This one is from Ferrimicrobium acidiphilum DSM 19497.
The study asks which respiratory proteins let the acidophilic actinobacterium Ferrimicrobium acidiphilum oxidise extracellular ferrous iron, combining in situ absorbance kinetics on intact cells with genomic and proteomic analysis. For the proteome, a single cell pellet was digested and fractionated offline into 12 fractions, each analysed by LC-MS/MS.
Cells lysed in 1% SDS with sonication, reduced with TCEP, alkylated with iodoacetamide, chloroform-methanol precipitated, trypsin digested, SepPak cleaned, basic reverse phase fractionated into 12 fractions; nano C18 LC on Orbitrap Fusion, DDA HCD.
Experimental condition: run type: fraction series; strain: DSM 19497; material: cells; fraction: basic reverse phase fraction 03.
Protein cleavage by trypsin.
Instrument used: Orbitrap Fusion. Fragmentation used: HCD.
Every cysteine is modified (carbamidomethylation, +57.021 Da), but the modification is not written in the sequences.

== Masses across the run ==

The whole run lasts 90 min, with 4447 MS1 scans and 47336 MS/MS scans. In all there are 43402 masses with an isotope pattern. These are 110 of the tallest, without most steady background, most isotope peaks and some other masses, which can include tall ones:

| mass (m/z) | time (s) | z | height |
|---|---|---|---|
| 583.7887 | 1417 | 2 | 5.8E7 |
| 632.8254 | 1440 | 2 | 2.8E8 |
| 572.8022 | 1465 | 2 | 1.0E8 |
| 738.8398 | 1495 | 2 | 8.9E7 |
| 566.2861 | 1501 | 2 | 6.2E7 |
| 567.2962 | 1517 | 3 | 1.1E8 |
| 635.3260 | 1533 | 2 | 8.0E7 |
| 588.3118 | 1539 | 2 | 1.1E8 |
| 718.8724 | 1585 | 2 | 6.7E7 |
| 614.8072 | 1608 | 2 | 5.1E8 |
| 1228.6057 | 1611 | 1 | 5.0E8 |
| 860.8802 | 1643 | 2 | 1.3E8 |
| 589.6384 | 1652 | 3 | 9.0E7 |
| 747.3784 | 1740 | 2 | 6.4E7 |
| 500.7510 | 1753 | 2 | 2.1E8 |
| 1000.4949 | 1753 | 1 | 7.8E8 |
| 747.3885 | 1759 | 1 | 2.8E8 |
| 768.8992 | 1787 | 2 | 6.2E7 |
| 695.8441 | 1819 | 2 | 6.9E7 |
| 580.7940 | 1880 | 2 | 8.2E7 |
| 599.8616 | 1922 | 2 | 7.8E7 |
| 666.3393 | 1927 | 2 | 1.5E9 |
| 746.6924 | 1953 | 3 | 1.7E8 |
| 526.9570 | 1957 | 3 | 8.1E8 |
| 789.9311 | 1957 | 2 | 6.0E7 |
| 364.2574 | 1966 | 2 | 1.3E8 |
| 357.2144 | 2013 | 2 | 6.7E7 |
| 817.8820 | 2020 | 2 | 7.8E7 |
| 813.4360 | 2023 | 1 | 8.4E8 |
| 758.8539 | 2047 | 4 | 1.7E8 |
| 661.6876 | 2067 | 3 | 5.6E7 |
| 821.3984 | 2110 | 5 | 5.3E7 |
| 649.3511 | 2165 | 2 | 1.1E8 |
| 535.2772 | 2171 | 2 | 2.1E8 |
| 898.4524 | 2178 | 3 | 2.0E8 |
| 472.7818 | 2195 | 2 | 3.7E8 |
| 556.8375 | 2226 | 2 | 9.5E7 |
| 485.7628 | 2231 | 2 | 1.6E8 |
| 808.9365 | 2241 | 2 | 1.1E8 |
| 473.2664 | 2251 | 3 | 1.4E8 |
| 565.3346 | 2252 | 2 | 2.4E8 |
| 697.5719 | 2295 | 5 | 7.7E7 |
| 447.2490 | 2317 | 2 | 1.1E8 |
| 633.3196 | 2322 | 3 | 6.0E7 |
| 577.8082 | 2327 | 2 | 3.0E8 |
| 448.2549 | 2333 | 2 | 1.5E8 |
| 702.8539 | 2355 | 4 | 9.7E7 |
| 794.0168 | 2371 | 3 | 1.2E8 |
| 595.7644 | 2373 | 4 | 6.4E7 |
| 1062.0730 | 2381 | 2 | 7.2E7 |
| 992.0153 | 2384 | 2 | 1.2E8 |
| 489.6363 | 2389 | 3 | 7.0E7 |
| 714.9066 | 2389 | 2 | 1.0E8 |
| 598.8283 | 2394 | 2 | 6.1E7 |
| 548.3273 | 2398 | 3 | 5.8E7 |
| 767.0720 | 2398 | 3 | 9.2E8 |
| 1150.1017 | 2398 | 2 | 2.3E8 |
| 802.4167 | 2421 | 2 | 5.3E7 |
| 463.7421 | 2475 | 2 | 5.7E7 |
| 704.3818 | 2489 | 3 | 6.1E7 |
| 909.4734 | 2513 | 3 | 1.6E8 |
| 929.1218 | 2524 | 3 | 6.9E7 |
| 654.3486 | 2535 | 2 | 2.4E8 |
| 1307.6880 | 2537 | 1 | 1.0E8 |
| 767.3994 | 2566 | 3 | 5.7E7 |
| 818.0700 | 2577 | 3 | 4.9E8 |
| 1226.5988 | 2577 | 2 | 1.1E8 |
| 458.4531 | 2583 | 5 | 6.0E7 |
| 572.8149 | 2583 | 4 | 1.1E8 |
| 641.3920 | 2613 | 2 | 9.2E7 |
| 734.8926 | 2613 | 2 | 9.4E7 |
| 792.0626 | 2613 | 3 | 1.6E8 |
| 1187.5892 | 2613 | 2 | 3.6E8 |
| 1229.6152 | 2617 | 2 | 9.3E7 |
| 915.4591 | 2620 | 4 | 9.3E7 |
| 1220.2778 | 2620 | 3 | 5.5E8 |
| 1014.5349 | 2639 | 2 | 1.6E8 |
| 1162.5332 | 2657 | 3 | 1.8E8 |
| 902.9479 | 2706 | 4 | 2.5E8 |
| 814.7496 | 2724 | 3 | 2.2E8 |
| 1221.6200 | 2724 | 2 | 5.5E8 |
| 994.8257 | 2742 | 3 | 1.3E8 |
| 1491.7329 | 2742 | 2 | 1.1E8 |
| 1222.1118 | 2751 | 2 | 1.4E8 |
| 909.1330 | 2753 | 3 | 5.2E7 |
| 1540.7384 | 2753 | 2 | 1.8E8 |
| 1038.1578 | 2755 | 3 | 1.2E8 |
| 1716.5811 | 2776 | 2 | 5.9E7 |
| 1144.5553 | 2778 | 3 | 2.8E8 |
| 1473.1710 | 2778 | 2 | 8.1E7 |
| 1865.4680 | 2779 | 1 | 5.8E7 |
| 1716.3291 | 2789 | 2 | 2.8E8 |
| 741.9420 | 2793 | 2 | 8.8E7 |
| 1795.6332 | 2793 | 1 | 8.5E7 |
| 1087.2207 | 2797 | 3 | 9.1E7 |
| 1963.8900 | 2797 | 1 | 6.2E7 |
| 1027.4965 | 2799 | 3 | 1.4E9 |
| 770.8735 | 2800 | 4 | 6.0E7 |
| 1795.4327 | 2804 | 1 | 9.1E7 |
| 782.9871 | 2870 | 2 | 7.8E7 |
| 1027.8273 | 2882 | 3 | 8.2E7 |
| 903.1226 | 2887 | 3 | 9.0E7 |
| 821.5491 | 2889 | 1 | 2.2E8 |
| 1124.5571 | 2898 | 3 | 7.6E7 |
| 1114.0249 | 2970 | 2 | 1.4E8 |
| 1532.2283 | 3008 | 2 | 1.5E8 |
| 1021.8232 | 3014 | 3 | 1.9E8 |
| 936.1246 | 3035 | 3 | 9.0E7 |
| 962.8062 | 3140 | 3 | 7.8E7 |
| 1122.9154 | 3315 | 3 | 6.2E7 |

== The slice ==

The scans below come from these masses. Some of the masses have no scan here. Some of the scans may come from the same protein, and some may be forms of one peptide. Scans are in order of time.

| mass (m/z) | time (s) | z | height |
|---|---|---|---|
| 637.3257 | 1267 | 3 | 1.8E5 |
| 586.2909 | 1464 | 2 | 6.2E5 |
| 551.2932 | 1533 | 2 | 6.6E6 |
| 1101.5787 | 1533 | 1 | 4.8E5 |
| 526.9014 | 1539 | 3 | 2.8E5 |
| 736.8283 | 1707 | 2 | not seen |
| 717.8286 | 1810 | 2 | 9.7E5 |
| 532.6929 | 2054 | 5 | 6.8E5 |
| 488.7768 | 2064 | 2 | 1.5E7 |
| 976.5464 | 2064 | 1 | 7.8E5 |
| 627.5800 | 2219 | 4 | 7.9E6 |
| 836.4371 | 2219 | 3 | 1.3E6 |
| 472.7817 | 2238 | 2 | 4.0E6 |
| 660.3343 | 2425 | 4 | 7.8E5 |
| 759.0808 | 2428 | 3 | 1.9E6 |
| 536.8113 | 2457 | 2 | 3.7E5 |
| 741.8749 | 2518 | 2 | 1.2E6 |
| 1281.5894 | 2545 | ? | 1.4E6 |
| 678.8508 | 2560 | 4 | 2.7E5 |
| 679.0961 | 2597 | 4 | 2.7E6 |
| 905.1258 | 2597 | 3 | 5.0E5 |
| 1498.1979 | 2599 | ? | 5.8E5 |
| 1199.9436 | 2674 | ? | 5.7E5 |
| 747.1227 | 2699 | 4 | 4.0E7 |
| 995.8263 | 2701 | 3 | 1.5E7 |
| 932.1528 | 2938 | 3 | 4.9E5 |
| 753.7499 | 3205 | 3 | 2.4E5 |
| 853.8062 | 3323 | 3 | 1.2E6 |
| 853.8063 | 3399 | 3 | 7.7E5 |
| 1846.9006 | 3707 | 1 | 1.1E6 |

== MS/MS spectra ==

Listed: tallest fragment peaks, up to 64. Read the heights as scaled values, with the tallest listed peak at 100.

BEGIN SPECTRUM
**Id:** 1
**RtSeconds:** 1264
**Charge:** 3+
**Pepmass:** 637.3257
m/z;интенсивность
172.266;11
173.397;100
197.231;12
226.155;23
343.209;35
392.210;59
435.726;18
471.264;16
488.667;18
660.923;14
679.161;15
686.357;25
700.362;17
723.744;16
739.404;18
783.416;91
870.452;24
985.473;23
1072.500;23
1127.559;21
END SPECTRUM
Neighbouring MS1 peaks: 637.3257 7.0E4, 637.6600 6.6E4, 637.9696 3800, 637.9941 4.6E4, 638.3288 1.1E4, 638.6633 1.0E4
Rank 1: PKPTVSEVSDSPSQQPAR
Match probability: 99%
What each peak is:
226.16 → b2
343.21 → y3
392.21 → y7²⁺
435.73 → y8²⁺
471.26 → y4
686.36 → y6
739.40 → b7
783.42 → y7
870.45 → y8
985.47 → y9
1072.50 → y10
1127.56 → b11

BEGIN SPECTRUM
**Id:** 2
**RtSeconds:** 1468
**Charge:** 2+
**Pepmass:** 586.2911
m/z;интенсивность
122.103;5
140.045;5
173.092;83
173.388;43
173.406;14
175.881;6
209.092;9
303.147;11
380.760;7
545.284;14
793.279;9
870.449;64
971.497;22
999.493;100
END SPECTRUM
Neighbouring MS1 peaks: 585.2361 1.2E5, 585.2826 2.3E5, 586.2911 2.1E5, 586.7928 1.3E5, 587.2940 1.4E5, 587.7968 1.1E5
Rank 1: YRPQPIDEPG
Match probability: 85%
What each peak is:
173.09 → y2
303.15 → b2-NH3
545.28 → b4
870.45 → b7
971.50 → a8
999.49 → b8

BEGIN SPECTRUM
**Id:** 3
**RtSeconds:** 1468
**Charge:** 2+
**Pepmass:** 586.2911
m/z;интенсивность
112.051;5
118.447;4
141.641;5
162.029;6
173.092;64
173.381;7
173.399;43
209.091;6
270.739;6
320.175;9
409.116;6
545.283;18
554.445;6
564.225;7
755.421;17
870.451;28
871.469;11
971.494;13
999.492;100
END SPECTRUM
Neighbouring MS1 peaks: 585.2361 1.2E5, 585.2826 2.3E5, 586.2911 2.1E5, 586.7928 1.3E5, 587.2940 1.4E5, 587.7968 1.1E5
Same precursor as scan 2 and at about the same time. The peaks in common include scan 2's b4, b7, b8 and y2.
Rank 1: YRPQPIDEPG
Match probability: 99%
What each peak is:
173.09 → y2
320.18 → b2
545.28 → b4
755.42 → b6
870.45 → b7
971.49 → a8
999.49 → b8

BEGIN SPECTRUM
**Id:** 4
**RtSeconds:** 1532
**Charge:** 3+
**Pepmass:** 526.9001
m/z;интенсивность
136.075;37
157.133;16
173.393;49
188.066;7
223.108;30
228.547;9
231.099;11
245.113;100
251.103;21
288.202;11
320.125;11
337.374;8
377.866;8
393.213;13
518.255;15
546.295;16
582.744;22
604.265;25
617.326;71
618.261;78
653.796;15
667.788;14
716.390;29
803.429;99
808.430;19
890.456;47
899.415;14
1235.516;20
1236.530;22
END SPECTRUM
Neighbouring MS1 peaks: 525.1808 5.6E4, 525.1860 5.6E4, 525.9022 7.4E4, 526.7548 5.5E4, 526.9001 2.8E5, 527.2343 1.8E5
Rank 1: TEEDGMHHLGGAVPE
Match probability: 85%
What each peak is:
231.10 → b2
245.11 → y2
582.74 → b11²⁺
618.26 → b12²⁺
667.79 → b13²⁺
1235.52 → b12

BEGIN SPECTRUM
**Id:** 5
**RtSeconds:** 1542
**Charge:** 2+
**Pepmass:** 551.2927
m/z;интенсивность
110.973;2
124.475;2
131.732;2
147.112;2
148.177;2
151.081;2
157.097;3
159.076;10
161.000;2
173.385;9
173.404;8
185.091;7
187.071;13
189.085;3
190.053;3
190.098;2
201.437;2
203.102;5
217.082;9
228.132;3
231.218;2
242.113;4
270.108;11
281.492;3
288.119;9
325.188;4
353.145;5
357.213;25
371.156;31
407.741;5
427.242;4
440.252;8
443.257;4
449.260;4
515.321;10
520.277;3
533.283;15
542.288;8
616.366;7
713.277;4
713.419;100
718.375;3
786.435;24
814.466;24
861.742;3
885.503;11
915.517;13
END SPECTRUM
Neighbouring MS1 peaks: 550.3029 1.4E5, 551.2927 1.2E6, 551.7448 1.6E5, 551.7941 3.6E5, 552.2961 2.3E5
Rank 1: DATTPGGIIEK
Match probability: 99%
What each peak is:
147.11 → y1
159.08 → a2
185.09 → internal TT-H2O
187.07 → b2
203.10 → internal TT
228.13 → internal GGI
270.11 → b3-H2O
288.12 → b3
325.19 → internal PGGI
357.21 → y7²⁺
371.16 → b4-H2O
407.74 → y8²⁺
449.26 → y9-H2O²⁺
542.29 → parent-H2O²⁺
616.37 → y6
713.42 → y7
814.47 → y8
915.52 → y9

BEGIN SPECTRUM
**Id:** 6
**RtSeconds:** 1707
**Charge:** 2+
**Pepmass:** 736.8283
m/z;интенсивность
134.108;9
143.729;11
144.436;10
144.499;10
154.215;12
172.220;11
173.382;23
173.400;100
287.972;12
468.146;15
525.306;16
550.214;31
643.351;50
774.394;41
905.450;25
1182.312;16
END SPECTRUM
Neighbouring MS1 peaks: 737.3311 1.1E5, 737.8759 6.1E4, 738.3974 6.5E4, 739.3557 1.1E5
Rank 1: EPDPEMMPSNVAR
Match probability: 90%
What each peak is:
550.21 → b5-H2O
643.35 → y6
774.39 → y7
905.45 → y8

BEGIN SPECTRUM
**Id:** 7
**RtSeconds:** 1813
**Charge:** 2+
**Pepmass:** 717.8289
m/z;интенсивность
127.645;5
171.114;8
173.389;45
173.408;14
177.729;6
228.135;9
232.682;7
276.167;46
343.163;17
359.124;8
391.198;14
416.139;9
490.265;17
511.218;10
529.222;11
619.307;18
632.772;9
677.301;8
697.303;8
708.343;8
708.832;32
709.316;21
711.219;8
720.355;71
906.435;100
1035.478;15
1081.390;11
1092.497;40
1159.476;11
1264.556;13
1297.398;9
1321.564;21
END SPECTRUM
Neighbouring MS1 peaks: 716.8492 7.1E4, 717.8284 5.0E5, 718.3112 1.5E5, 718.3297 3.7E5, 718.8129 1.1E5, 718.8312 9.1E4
Rank 1: LGGDGEWTEVDTR
Match probability: 99%
What each peak is:
171.11 → b2
228.14 → b3
276.17 → y2
343.16 → b4
391.20 → y3
490.27 → y4
511.22 → b6-H2O
529.22 → b6
619.31 → y5
632.77 → y11²⁺
697.30 → b7-H2O
708.83 → parent-H2O²⁺
709.32 → parent-NH3²⁺
720.36 → y6
906.44 → y7
1035.48 → y8
1092.50 → y9
1264.56 → y11
1321.56 → y12

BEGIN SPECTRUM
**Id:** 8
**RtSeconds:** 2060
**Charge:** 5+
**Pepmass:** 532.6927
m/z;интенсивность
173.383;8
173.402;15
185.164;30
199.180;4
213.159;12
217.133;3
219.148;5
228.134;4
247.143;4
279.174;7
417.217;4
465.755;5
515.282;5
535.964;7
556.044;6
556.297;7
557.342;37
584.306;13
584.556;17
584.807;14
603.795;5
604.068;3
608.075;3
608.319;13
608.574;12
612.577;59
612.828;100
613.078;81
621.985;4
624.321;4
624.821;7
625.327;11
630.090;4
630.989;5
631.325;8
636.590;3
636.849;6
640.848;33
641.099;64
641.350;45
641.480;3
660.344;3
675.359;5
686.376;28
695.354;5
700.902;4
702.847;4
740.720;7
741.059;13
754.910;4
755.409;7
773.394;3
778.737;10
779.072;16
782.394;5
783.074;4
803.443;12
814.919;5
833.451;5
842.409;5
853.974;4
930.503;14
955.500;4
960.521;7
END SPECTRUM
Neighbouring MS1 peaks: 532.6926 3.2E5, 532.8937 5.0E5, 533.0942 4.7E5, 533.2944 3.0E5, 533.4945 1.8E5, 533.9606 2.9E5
Rank 1: VLLNYHNVTPHELAKPFEPTIAR
Match probability: 99%
What each peak is:
185.16 → a2
213.16 → b2
279.17 → y5²⁺
465.76 → y8²⁺
535.96 → y14³⁺
557.34 → y5
686.38 → y6
740.72 → y19³⁺
741.06 → y19³⁺ 13C
754.91 → y13²⁺
755.41 → y13²⁺ 13C
778.74 → y20³⁺
779.07 → y20³⁺ 13C
803.44 → y14²⁺
833.45 → y7
853.97 → y15²⁺
930.50 → y8
960.52 → y17²⁺

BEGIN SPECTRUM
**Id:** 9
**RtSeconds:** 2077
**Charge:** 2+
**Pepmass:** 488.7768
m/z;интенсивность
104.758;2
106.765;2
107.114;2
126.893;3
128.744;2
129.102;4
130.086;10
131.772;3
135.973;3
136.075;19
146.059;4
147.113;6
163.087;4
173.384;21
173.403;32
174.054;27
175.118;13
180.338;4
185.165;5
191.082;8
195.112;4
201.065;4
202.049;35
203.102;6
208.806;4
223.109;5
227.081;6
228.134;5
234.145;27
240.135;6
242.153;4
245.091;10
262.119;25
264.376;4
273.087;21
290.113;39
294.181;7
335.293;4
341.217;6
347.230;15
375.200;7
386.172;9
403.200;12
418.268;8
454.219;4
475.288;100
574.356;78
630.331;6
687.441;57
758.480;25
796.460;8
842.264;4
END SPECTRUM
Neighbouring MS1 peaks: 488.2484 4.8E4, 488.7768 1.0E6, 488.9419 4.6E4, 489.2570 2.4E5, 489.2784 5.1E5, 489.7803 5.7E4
Rank 1: W(+31.99)ALVGALSK
Match probability: 90%
What each peak is:
129.10 → y1-H2O
130.09 → y1-NH3
147.11 → y1
191.08 → a1
228.13 → internal VGA
234.15 → y2
262.12 → a2
290.11 → b2
341.22 → internal ALVG
347.23 → y3
375.20 → a3
403.20 → b3
418.27 → y4
475.29 → y5
574.36 → y6
630.33 → b6
687.44 → y7
758.48 → y8

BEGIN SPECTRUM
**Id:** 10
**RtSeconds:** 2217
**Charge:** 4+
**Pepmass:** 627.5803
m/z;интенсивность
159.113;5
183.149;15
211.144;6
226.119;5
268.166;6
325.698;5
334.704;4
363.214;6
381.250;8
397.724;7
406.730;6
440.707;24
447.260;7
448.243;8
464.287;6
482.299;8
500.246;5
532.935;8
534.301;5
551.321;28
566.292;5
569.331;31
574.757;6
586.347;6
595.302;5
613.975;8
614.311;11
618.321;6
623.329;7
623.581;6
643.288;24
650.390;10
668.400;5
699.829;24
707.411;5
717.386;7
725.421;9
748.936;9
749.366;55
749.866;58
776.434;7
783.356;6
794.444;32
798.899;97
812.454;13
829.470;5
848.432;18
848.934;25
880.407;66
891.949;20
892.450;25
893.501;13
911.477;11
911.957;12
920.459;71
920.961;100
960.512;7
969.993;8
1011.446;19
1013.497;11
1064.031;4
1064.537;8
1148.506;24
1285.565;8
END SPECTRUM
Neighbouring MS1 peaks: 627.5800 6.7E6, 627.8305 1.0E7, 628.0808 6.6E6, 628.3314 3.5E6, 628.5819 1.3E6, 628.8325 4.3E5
Rank 1: PLGLTSVGSVVVIHHMPGYDEATK
Match probability: 99%
What each peak is:
183.15 → a2
211.14 → b2
268.17 → b3
381.25 → b4
440.71 → y8²⁺
448.24 → y4
464.29 → b5-H2O
482.30 → b5
532.94 → y14³⁺
551.32 → b6-H2O
569.33 → b6
574.76 → y10²⁺
613.98 → y17³⁺
614.31 → y17³⁺ 13C
623.33 → parent-NH3⁴⁺
623.58 → parent-NH3⁴⁺ 13C
643.29 → y11²⁺
650.39 → b7-H2O
668.40 → b7
699.83 → y12²⁺
707.41 → b8-H2O
725.42 → b8
748.94 → b15²⁺
749.37 → y13²⁺
749.87 → y13²⁺ 13C
783.36 → y7
794.44 → b9-H2O
798.90 → y14²⁺
812.45 → b9
848.43 → y15²⁺
848.93 → y15²⁺ 13C
880.41 → y8
891.95 → y16²⁺
892.45 → y16²⁺ 13C
920.46 → y17²⁺
920.96 → y17²⁺ 13C
969.99 → y18²⁺
1011.45 → y9
1064.03 → y20²⁺
1064.54 → y20²⁺ 13C
1148.51 → y10
1285.57 → y11

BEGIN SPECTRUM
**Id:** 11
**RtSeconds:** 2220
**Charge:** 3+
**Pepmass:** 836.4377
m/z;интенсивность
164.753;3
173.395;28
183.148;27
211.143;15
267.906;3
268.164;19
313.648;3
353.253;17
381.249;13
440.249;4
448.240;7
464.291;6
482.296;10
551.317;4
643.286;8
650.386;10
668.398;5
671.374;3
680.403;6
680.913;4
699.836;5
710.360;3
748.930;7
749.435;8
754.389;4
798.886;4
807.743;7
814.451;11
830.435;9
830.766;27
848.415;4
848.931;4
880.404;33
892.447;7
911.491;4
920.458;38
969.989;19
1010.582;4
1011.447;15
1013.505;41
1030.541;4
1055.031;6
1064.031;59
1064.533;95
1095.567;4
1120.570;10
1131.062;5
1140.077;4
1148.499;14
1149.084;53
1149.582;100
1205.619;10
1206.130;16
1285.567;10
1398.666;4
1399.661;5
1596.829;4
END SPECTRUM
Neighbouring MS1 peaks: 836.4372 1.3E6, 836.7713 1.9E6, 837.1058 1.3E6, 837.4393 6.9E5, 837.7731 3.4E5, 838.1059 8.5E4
Same neutral mass as scan 10, at another charge and at about the same time. Recurring here: scan 10's y11, y11²⁺, y12²⁺, y14²⁺, y15²⁺, y17²⁺, y18²⁺ and y20²⁺.
Rank 1: PLGLTSVGSVVVIHHMPGYDEATK
Match probability: 99%
What each peak is:
183.15 → a2
211.14 → b2
268.16 → b3
353.25 → a4
381.25 → b4
448.24 → y4
464.29 → b5-H2O
482.30 → b5
551.32 → b6-H2O
643.29 → y11²⁺
650.39 → b7-H2O
668.40 → b7
680.40 → b14²⁺
699.84 → y12²⁺
748.93 → b15²⁺
749.44 → b15²⁺ 13C
798.89 → y14²⁺
814.45 → b16²⁺
830.44 → parent-H2O³⁺
830.77 → parent-NH3³⁺
848.42 → y15²⁺
880.40 → y8
920.46 → y17²⁺
969.99 → y18²⁺
1010.58 → b11
1011.45 → y9
1013.51 → y19²⁺
1030.54 → b20²⁺
1055.03 → y20-H2O²⁺
1064.03 → y20²⁺
1064.53 → y20²⁺ 13C
1120.57 → y21²⁺
1140.08 → y22-H2O²⁺
1148.50 → y10
1149.08 → y22²⁺
1149.58 → y22²⁺ 13C
1205.62 → y23²⁺
1206.13 → y23²⁺ 13C
1285.57 → y11
1398.67 → y12
1399.66 → y12 13C

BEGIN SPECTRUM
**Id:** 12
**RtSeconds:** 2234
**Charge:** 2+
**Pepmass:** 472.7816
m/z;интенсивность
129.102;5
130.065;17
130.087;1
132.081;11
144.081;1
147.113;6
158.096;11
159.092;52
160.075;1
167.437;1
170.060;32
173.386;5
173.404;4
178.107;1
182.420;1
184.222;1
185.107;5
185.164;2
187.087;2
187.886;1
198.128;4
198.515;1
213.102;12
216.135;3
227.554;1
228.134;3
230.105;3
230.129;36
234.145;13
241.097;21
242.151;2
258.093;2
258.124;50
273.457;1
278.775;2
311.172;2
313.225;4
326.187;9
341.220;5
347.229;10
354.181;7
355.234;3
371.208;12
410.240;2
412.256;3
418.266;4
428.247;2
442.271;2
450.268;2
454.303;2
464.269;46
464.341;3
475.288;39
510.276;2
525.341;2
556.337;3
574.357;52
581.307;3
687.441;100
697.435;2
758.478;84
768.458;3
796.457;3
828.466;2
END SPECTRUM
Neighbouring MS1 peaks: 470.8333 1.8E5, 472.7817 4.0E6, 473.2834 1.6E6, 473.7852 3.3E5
Relative to scan 9, the neutral mass is about 31.99 Da lighter. The peaks in common include that scan's y1, y2, y3, y4, y5, y6, y7 and y8. Moved by the same mass: scan 9's b2 to 258.12, b3 to 371.21.
Rank 1: WALVGALSK
Match probability: 99%
What each peak is:
129.10 → y1-H2O
130.09 → y1-NH3
147.11 → y1
159.09 → imm W
216.14 → y2-H2O
228.13 → internal VGA
230.13 → a2
234.15 → y2
242.15 → internal GAL
258.12 → b2
341.22 → internal ALVG
347.23 → y3
371.21 → b3
418.27 → y4
464.27 → parent-NH3²⁺
475.29 → y5
574.36 → y6
687.44 → y7
758.48 → y8

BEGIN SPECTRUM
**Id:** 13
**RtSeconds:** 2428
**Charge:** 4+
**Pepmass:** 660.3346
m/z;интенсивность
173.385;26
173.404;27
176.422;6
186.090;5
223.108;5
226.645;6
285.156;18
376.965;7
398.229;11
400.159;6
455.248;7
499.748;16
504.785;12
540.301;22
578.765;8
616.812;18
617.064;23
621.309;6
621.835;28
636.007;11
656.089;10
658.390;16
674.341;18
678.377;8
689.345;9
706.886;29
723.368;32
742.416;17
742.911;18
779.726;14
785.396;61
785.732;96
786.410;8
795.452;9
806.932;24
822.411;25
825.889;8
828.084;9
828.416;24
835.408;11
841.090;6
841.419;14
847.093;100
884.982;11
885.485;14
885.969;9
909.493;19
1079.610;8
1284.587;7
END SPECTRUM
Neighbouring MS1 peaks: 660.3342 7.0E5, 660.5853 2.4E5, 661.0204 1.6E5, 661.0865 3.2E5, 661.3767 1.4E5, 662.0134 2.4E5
Rank 1: VGQWFDHGVEAGLYAVNHGGGVLGAK
Match probability: 99%
What each peak is:
186.09 → internal GQ
285.16 → b3
398.23 → y9²⁺
455.25 → y10²⁺
504.79 → y11²⁺
540.30 → y12²⁺
621.84 → y13²⁺
636.01 → y20³⁺
656.09 → parent-NH3⁴⁺
658.39 → y8
674.34 → y21³⁺
678.38 → y14²⁺
706.89 → y15²⁺
723.37 → y22³⁺
742.42 → y16²⁺
742.91 → y16²⁺ 13C
785.40 → y23³⁺
785.73 → y23³⁺ 13C
795.45 → y9
806.93 → y17²⁺
828.08 → y24³⁺
828.42 → y24³⁺ 13C
847.09 → y25³⁺
884.98 → y19²⁺
885.49 → y19²⁺ 13C
909.49 → y10
1079.61 → y12

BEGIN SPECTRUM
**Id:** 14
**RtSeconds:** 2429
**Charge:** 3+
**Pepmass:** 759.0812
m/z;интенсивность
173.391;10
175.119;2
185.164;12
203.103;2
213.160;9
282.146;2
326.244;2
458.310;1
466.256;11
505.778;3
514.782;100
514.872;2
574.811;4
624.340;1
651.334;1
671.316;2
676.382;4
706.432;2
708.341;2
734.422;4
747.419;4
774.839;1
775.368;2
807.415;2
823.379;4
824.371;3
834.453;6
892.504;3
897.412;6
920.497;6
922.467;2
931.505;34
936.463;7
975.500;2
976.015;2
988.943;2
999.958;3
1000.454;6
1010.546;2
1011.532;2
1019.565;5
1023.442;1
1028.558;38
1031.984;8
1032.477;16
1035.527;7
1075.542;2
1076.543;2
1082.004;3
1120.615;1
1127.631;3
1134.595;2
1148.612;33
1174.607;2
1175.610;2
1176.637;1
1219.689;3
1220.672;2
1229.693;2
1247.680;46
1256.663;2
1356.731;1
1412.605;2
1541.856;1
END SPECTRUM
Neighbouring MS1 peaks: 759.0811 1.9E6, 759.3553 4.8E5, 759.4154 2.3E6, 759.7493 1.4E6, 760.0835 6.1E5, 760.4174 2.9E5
Rank 1: IVLVDGHWVEVPPSASMLAVR
Match probability: 99%
What each peak is:
175.12 → y1
185.16 → a2
213.16 → b2
282.15 → internal PPS
326.24 → b3
458.31 → y4
466.26 → y9²⁺
505.78 → y10-H2O²⁺
514.78 → y10²⁺
574.81 → b10²⁺
624.34 → b11²⁺
676.38 → y6
734.42 → b7
747.42 → y7
834.45 → y8
892.50 → a8
920.50 → b8
931.51 → y9
975.50 → y18²⁺
1010.55 → y10-H2O
1011.53 → y10-NH3
1019.57 → b9
1028.56 → y10
1120.62 → a10
1127.63 → y11
1148.61 → b10
1219.69 → a11
1247.68 → b11
1256.66 → y12

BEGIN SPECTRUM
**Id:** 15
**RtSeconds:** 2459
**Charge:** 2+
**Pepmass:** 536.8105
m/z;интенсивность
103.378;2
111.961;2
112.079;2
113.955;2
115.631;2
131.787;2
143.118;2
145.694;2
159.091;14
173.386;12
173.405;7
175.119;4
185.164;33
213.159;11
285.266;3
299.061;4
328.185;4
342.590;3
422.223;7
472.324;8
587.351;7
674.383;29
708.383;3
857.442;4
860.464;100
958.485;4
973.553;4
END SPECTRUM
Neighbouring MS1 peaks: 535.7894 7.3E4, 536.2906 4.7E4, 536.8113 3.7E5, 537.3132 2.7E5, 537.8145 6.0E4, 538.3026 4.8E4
Rank 1: VIWSDLLAR
Match probability: 99%
What each peak is:
159.09 → imm W
175.12 → y1
185.16 → a2
213.16 → b2
422.22 → y7-NH3²⁺
472.32 → y4
587.35 → y5
674.38 → y6
860.46 → y7
973.55 → y8

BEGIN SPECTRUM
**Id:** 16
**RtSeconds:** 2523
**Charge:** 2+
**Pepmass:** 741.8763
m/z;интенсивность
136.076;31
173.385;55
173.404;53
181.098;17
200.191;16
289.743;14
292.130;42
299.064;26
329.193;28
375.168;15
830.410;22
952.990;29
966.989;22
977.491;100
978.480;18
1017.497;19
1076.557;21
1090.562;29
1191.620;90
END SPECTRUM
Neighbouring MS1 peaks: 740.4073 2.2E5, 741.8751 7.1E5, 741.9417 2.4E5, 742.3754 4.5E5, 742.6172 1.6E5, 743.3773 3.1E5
Rank 1: YQTLFEQMIGRP
Match probability: 90%
What each peak is:
136.08 → imm Y
292.13 → b2
329.19 → y3
375.17 → b3-H2O
830.41 → y7
977.49 → y8
1090.56 → y9
1191.62 → y10

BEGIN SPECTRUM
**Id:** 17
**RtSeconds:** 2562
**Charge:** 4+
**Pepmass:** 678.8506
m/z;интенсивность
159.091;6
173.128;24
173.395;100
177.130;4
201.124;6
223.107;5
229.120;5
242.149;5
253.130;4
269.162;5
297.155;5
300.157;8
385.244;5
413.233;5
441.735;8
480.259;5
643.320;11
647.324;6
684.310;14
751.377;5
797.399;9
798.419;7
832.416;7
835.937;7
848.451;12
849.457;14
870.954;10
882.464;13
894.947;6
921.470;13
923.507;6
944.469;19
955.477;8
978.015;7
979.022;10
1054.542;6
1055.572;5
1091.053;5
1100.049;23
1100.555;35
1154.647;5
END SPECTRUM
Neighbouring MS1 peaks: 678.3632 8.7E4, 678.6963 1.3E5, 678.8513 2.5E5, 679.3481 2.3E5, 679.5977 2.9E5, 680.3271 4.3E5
Rank 1: SIGGTVNEITAAVCVLTHNKPGSVCK
Match probability: 60%
What each peak is:
173.13 → a2
201.12 → b2
297.16 → y8³⁺
647.32 → y6
870.95 → y16²⁺
921.47 → y17²⁺
955.48 → b10-NH3
978.02 → y18²⁺
1091.05 → y20-NH3²⁺

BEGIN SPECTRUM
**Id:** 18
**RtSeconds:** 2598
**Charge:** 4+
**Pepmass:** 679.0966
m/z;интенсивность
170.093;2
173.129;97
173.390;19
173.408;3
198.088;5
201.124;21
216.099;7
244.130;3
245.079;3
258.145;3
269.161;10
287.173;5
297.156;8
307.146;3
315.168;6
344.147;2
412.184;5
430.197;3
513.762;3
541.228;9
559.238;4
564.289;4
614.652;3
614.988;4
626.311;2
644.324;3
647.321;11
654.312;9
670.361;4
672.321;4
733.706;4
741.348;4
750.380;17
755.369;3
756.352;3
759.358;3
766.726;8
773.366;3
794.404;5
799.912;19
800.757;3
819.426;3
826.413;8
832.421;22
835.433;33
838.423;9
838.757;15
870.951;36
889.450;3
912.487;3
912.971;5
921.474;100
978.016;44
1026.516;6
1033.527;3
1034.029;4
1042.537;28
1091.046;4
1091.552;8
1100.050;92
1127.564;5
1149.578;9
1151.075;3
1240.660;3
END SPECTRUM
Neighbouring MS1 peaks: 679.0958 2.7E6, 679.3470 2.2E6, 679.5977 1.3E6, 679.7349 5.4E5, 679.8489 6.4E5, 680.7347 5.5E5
Rank 1: SIGGTVN(+0.98)EITAAVCVLTHNKPGSVCK
Match probability: 99%
What each peak is:
173.13 → a2
198.09 → internal GGT-H2O
201.12 → b2
216.10 → internal GGT
244.13 → internal TAA
245.08 → internal N(+0.98)E
258.15 → b3
287.17 → a4
297.16 → y8³⁺
307.15 → y2
315.17 → b4
344.15 → internal VN(+0.98)E
513.76 → y9²⁺
564.29 → y10²⁺
614.65 → y17³⁺
614.99 → y17³⁺ 13C
647.32 → y6
670.36 → y12²⁺
733.71 → y20³⁺
741.35 → b8-H2O
750.38 → y13²⁺
759.36 → b8
766.73 → y21³⁺
799.91 → y14²⁺
835.43 → y15²⁺
838.42 → y24³⁺
838.76 → y24³⁺ 13C
870.95 → y16²⁺
889.45 → y8
912.97 → b18²⁺
921.47 → y17²⁺
978.02 → y18²⁺
1026.52 → y9
1033.53 → y19-H2O²⁺
1034.03 → b20²⁺
1042.54 → y19²⁺
1091.05 → y20-H2O²⁺
1091.55 → y20-H2O²⁺ 13C
1100.05 → y20²⁺
1127.56 → y10
1149.58 → y21²⁺
1240.66 → y11

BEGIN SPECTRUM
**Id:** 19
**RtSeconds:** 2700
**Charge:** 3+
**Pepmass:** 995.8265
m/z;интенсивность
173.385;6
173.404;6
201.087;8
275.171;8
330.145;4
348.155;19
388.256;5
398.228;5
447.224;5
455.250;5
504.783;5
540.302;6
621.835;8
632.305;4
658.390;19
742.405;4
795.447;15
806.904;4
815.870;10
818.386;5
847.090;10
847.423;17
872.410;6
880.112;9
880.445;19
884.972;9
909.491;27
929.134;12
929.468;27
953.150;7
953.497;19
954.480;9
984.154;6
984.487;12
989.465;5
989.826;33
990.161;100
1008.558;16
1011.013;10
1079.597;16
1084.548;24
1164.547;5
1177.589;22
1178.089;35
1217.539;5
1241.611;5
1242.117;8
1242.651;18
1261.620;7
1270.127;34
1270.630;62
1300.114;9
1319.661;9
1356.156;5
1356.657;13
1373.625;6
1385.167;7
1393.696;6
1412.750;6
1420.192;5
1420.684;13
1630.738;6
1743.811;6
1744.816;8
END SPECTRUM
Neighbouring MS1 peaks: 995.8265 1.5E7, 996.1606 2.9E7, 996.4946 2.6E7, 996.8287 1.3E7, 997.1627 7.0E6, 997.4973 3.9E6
Relative to scan 13, this peptide measures about 347.15 Da heavier. The peaks in common include scan 13's y10, y10²⁺, y11²⁺, y12, y12²⁺, y13²⁺, y16²⁺ and y19²⁺. Shifted by that mass: that scan's b3 to 632.31 (b6 here).
Rank 1: EAFVGQWFDHGVEAGLYAVNHGGGVLGAK
Match probability: 99%
What each peak is:
201.09 → b2
275.17 → y3
330.15 → b3-H2O
348.16 → b3
388.26 → y4
398.23 → y9²⁺
447.22 → b4
455.25 → y10²⁺
504.78 → y11²⁺
540.30 → y12²⁺
621.84 → y13²⁺
632.31 → b6
658.39 → y8
742.41 → y16²⁺
795.45 → y9
815.87 → b15²⁺
818.39 → b7
872.41 → b16²⁺
880.11 → y26³⁺
880.45 → y26³⁺ 13C
884.97 → y19²⁺
909.49 → y10
929.13 → y27³⁺
929.47 → y27³⁺ 13C
953.50 → y20²⁺
989.47 → b18²⁺
989.83 → parent-H2O³⁺
990.16 → parent-NH3³⁺
1008.56 → y11
1011.01 → y21²⁺
1079.60 → y12
1084.55 → y22²⁺
1164.55 → b21²⁺
1177.59 → y23²⁺
1178.09 → y23²⁺ 13C
1217.54 → b10
1241.61 → y24²⁺
1242.12 → y24²⁺ 13C
1242.65 → y13
1261.62 → y25-NH3²⁺
1270.13 → y25²⁺
1270.63 → y25²⁺ 13C
1319.66 → y26²⁺
1356.16 → b26²⁺
1356.66 → b26²⁺ 13C
1373.63 → b12
1420.19 → b28²⁺
1420.68 → b28²⁺ 13C
1630.74 → b15
1743.81 → b16
1744.82 → b16 13C

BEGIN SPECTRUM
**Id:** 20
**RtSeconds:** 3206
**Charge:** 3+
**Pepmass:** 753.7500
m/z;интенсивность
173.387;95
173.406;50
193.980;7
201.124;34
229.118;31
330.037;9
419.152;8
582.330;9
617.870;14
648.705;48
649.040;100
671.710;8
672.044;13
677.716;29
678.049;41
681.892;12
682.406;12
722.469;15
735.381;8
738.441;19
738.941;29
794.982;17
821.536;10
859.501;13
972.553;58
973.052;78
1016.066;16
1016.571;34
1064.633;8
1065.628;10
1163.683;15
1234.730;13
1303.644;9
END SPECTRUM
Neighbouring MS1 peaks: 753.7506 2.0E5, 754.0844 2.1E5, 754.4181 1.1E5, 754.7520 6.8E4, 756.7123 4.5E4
Rank 1: DLSPEELLQAVQDVHAIIIR
Match probability: 99%
What each peak is:
201.12 → a2
229.12 → b2
617.87 → y11²⁺
648.71 → y17³⁺
649.04 → y17³⁺ 13C
677.72 → y18³⁺
678.05 → y18³⁺ 13C
681.89 → y12²⁺
722.47 → y6
738.44 → y13²⁺
738.94 → y13²⁺ 13C
794.98 → y14²⁺
821.54 → y7
859.50 → y15²⁺
972.55 → y17²⁺
973.05 → y17²⁺ 13C
1016.07 → y18²⁺
1016.57 → y18²⁺ 13C
1064.63 → y9
1065.63 → y9 13C
1163.68 → y10
1234.73 → y11

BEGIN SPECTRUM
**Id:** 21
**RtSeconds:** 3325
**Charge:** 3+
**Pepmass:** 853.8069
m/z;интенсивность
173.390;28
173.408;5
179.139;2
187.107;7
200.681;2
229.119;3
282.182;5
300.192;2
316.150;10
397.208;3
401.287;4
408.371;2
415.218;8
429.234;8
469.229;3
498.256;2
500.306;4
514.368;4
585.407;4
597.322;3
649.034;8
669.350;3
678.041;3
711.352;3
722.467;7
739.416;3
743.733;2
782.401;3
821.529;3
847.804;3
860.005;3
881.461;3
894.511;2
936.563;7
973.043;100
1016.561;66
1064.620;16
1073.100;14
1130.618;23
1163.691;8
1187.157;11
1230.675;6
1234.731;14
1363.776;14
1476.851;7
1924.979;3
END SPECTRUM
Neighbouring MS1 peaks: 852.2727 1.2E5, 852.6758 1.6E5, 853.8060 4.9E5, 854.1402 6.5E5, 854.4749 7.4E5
Relative to scan 20, this peptide measures about 300.17 Da heavier. Recurring here: scan 20's y6, y7, y9, y10 and y11.
Rank 1: VSLDLSPEELLQ(+0.98)AVQDVHAIIIR
Match probability: 99%
What each peak is:
187.11 → b2
229.12 → internal LD
282.18 → b3-H2O
300.19 → b3
316.15 → internal SLD
397.21 → b4-H2O
401.29 → y3
415.22 → b4
429.23 → internal SLDL
469.23 → internal PEEL
514.37 → y4
585.41 → y5
597.32 → b6-H2O
711.35 → internal PEELLQ(+0.98)
722.47 → y6
821.53 → y7
847.80 → parent-H2O³⁺
860.01 → y15²⁺
936.56 → y8
973.04 → y17²⁺
1016.56 → y18²⁺
1064.62 → y9
1073.10 → y19²⁺
1130.62 → y20²⁺
1163.69 → y10
1187.16 → y21²⁺
1230.68 → y22²⁺
1234.73 → y11
1363.78 → y12
1476.85 → y13

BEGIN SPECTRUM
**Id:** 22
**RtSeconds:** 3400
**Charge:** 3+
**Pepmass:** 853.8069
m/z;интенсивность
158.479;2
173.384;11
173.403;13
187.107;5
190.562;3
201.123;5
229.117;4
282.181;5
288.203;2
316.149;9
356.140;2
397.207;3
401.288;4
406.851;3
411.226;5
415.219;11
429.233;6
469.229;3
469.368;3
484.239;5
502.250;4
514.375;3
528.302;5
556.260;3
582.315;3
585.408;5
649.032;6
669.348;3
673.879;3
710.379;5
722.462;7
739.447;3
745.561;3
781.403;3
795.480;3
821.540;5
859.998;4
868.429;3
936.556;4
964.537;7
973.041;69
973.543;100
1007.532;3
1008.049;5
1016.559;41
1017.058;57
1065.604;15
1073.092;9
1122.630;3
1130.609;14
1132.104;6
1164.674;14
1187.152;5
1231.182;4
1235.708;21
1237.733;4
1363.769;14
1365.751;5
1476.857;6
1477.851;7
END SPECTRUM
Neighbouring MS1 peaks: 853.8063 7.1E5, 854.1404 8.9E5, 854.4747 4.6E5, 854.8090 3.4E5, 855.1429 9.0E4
The same precursor as scan 21. A modification may sit on another residue here, which would move the fragments between the two sites. The peaks in common include scan 21's y12, y13, y15²⁺, y17²⁺, y18²⁺, y19²⁺, y20²⁺ and y21²⁺.
Rank 1: VSLDLSPEELLQAVQ(+0.98)DVHAIIIR
Match probability: 99%
What each peak is:
187.11 → b2
201.12 → internal SL
229.12 → internal LD
282.18 → b3-H2O
288.20 → y2
316.15 → internal SLD
397.21 → b4-H2O
401.29 → y3
415.22 → b4
429.23 → internal SLDL
469.23 → internal PEEL
514.38 → y4
528.30 → b5
582.32 → internal PEELL
585.41 → y5
673.88 → y12-NH3²⁺
722.46 → y6
795.48 → y14²⁺
821.54 → y7
860.00 → y15²⁺
936.56 → y8
964.54 → y17-NH3²⁺
973.04 → y17²⁺
973.54 → y17²⁺ 13C
1008.05 → y18-NH3²⁺
1016.56 → y18²⁺
1017.06 → y18²⁺ 13C
1065.60 → y9
1073.09 → y19²⁺
1130.61 → y20²⁺
1164.67 → y10
1187.15 → y21²⁺
1235.71 → y11
1363.77 → y12
1476.86 → y13
1477.85 → y13 13C

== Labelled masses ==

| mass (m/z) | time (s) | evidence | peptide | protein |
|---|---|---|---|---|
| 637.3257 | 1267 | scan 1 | PKPTVSEVSDSPSQQPAR | trpD |
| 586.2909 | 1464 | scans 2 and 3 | YRPQPIDEPG | estB |
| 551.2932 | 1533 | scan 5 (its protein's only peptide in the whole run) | DATTPGGIIEK | rplX (rests on one peptide) |
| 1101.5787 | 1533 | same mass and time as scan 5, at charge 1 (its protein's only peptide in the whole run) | DATTPGGIIEK | rplX (rests on one peptide) |
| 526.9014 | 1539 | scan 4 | TEEDGMHHLGGAVPE | estB |
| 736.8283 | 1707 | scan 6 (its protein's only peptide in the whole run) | EPDPEMMPSNVAR | fabG3 (rests on one peptide) |
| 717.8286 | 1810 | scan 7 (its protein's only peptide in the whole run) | LGGDGEWTEVDTR | fliM (rests on one peptide) |
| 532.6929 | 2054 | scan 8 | VLLNYHNVTPHELAKPFEPTIAR | aceC |
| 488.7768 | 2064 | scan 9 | W(+31.99)ALVGALSK | DUF929 domain-containing protein (A0A0D8FV04) |
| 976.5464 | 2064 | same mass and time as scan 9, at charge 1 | W(+31.99)ALVGALSK | DUF929 domain-containing protein (A0A0D8FV04) |
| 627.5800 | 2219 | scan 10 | PLGLTSVGSVVVIHHMPGYDEATK | clcD2 |
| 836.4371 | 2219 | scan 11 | PLGLTSVGSVVVIHHMPGYDEATK | clcD2 |
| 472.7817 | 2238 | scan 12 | WALVGALSK | DUF929 domain-containing protein (A0A0D8FV04) |
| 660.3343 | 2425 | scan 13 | VGQWFDHGVEAGLYAVNHGGGVLGAK | Leucine-binding protein domain-containing protein (A0A0D8FSZ8) |
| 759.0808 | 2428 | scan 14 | IVLVDGHWVEVPPSASMLAVR | serA |
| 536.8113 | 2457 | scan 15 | VIWSDLLAR | trpD |
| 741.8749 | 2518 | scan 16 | YQTLFEQMIGRP | aceC |
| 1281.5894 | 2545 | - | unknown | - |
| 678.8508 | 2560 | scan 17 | SIGGTVNEITAAVCVLTHNKPGSVCK (uncertain) | DUF929 domain-containing protein (A0A0D8FV04), if the peptide is right |
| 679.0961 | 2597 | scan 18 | SIGGTVN(+0.98)EITAAVCVLTHNKPGSVCK | DUF929 domain-containing protein (A0A0D8FV04) |
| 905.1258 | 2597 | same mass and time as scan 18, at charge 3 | SIGGTVN(+0.98)EITAAVCVLTHNKPGSVCK | DUF929 domain-containing protein (A0A0D8FV04) |
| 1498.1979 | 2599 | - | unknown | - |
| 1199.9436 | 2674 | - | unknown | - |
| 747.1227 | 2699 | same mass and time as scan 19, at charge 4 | EAFVGQWFDHGVEAGLYAVNHGGGVLGAK | Leucine-binding protein domain-containing protein (A0A0D8FSZ8) |
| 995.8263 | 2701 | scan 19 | EAFVGQWFDHGVEAGLYAVNHGGGVLGAK | Leucine-binding protein domain-containing protein (A0A0D8FSZ8) |
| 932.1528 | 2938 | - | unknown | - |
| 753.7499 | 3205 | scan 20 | DLSPEELLQAVQDVHAIIIR | serA |
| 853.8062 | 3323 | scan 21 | VSLDLSPEELLQ(+0.98)AVQDVHAIIIR | serA |
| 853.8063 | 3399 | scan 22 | VSLDLSPEELLQAVQ(+0.98)DVHAIIIR | serA |
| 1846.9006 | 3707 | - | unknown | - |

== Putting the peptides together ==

- Scans 1 and 15: 2 peptides of Anthranilate phosphoribosyltransferase (trpD, A0A0D8FU01). These scans cover residues 2-19 and 39-47 of its 375 residues.
- Scans 2, 3 and 4: 2 peptides of Esterase EstB (estB, A0A0D8FW47). These scans cover residues 247-261 and 325-334 of its 407 residues.
- Scans 8 and 16: 2 peptides of GDP-mannose:cellobiosyl-diphosphopolyprenol alpha-mannosyltransferase (aceC, A0A0D8FQH9). These scans cover residues 86-108 and 337-348 of its 348 residues.
- Scans 9, 12 and 18: 2 peptides of DUF929 domain-containing protein (FEAC_12650, A0A0D8FV04). These scans cover residues 113-121 and 244-269 of its 280 residues. Scan 17 may belong here too.
- Scans 13 and 19: 2 peptides of Leucine-binding protein domain-containing protein (FEAC_21700, A0A0D8FSZ8). These scans cover residues 66-94 of its 434 residues.
- Scans 14, 20, 21 and 22: 3 peptides of D-3-phosphoglycerate dehydrogenase (serA, A0A0D8FW32). These scans cover residues 27-49 and 434-454 of its 527 residues.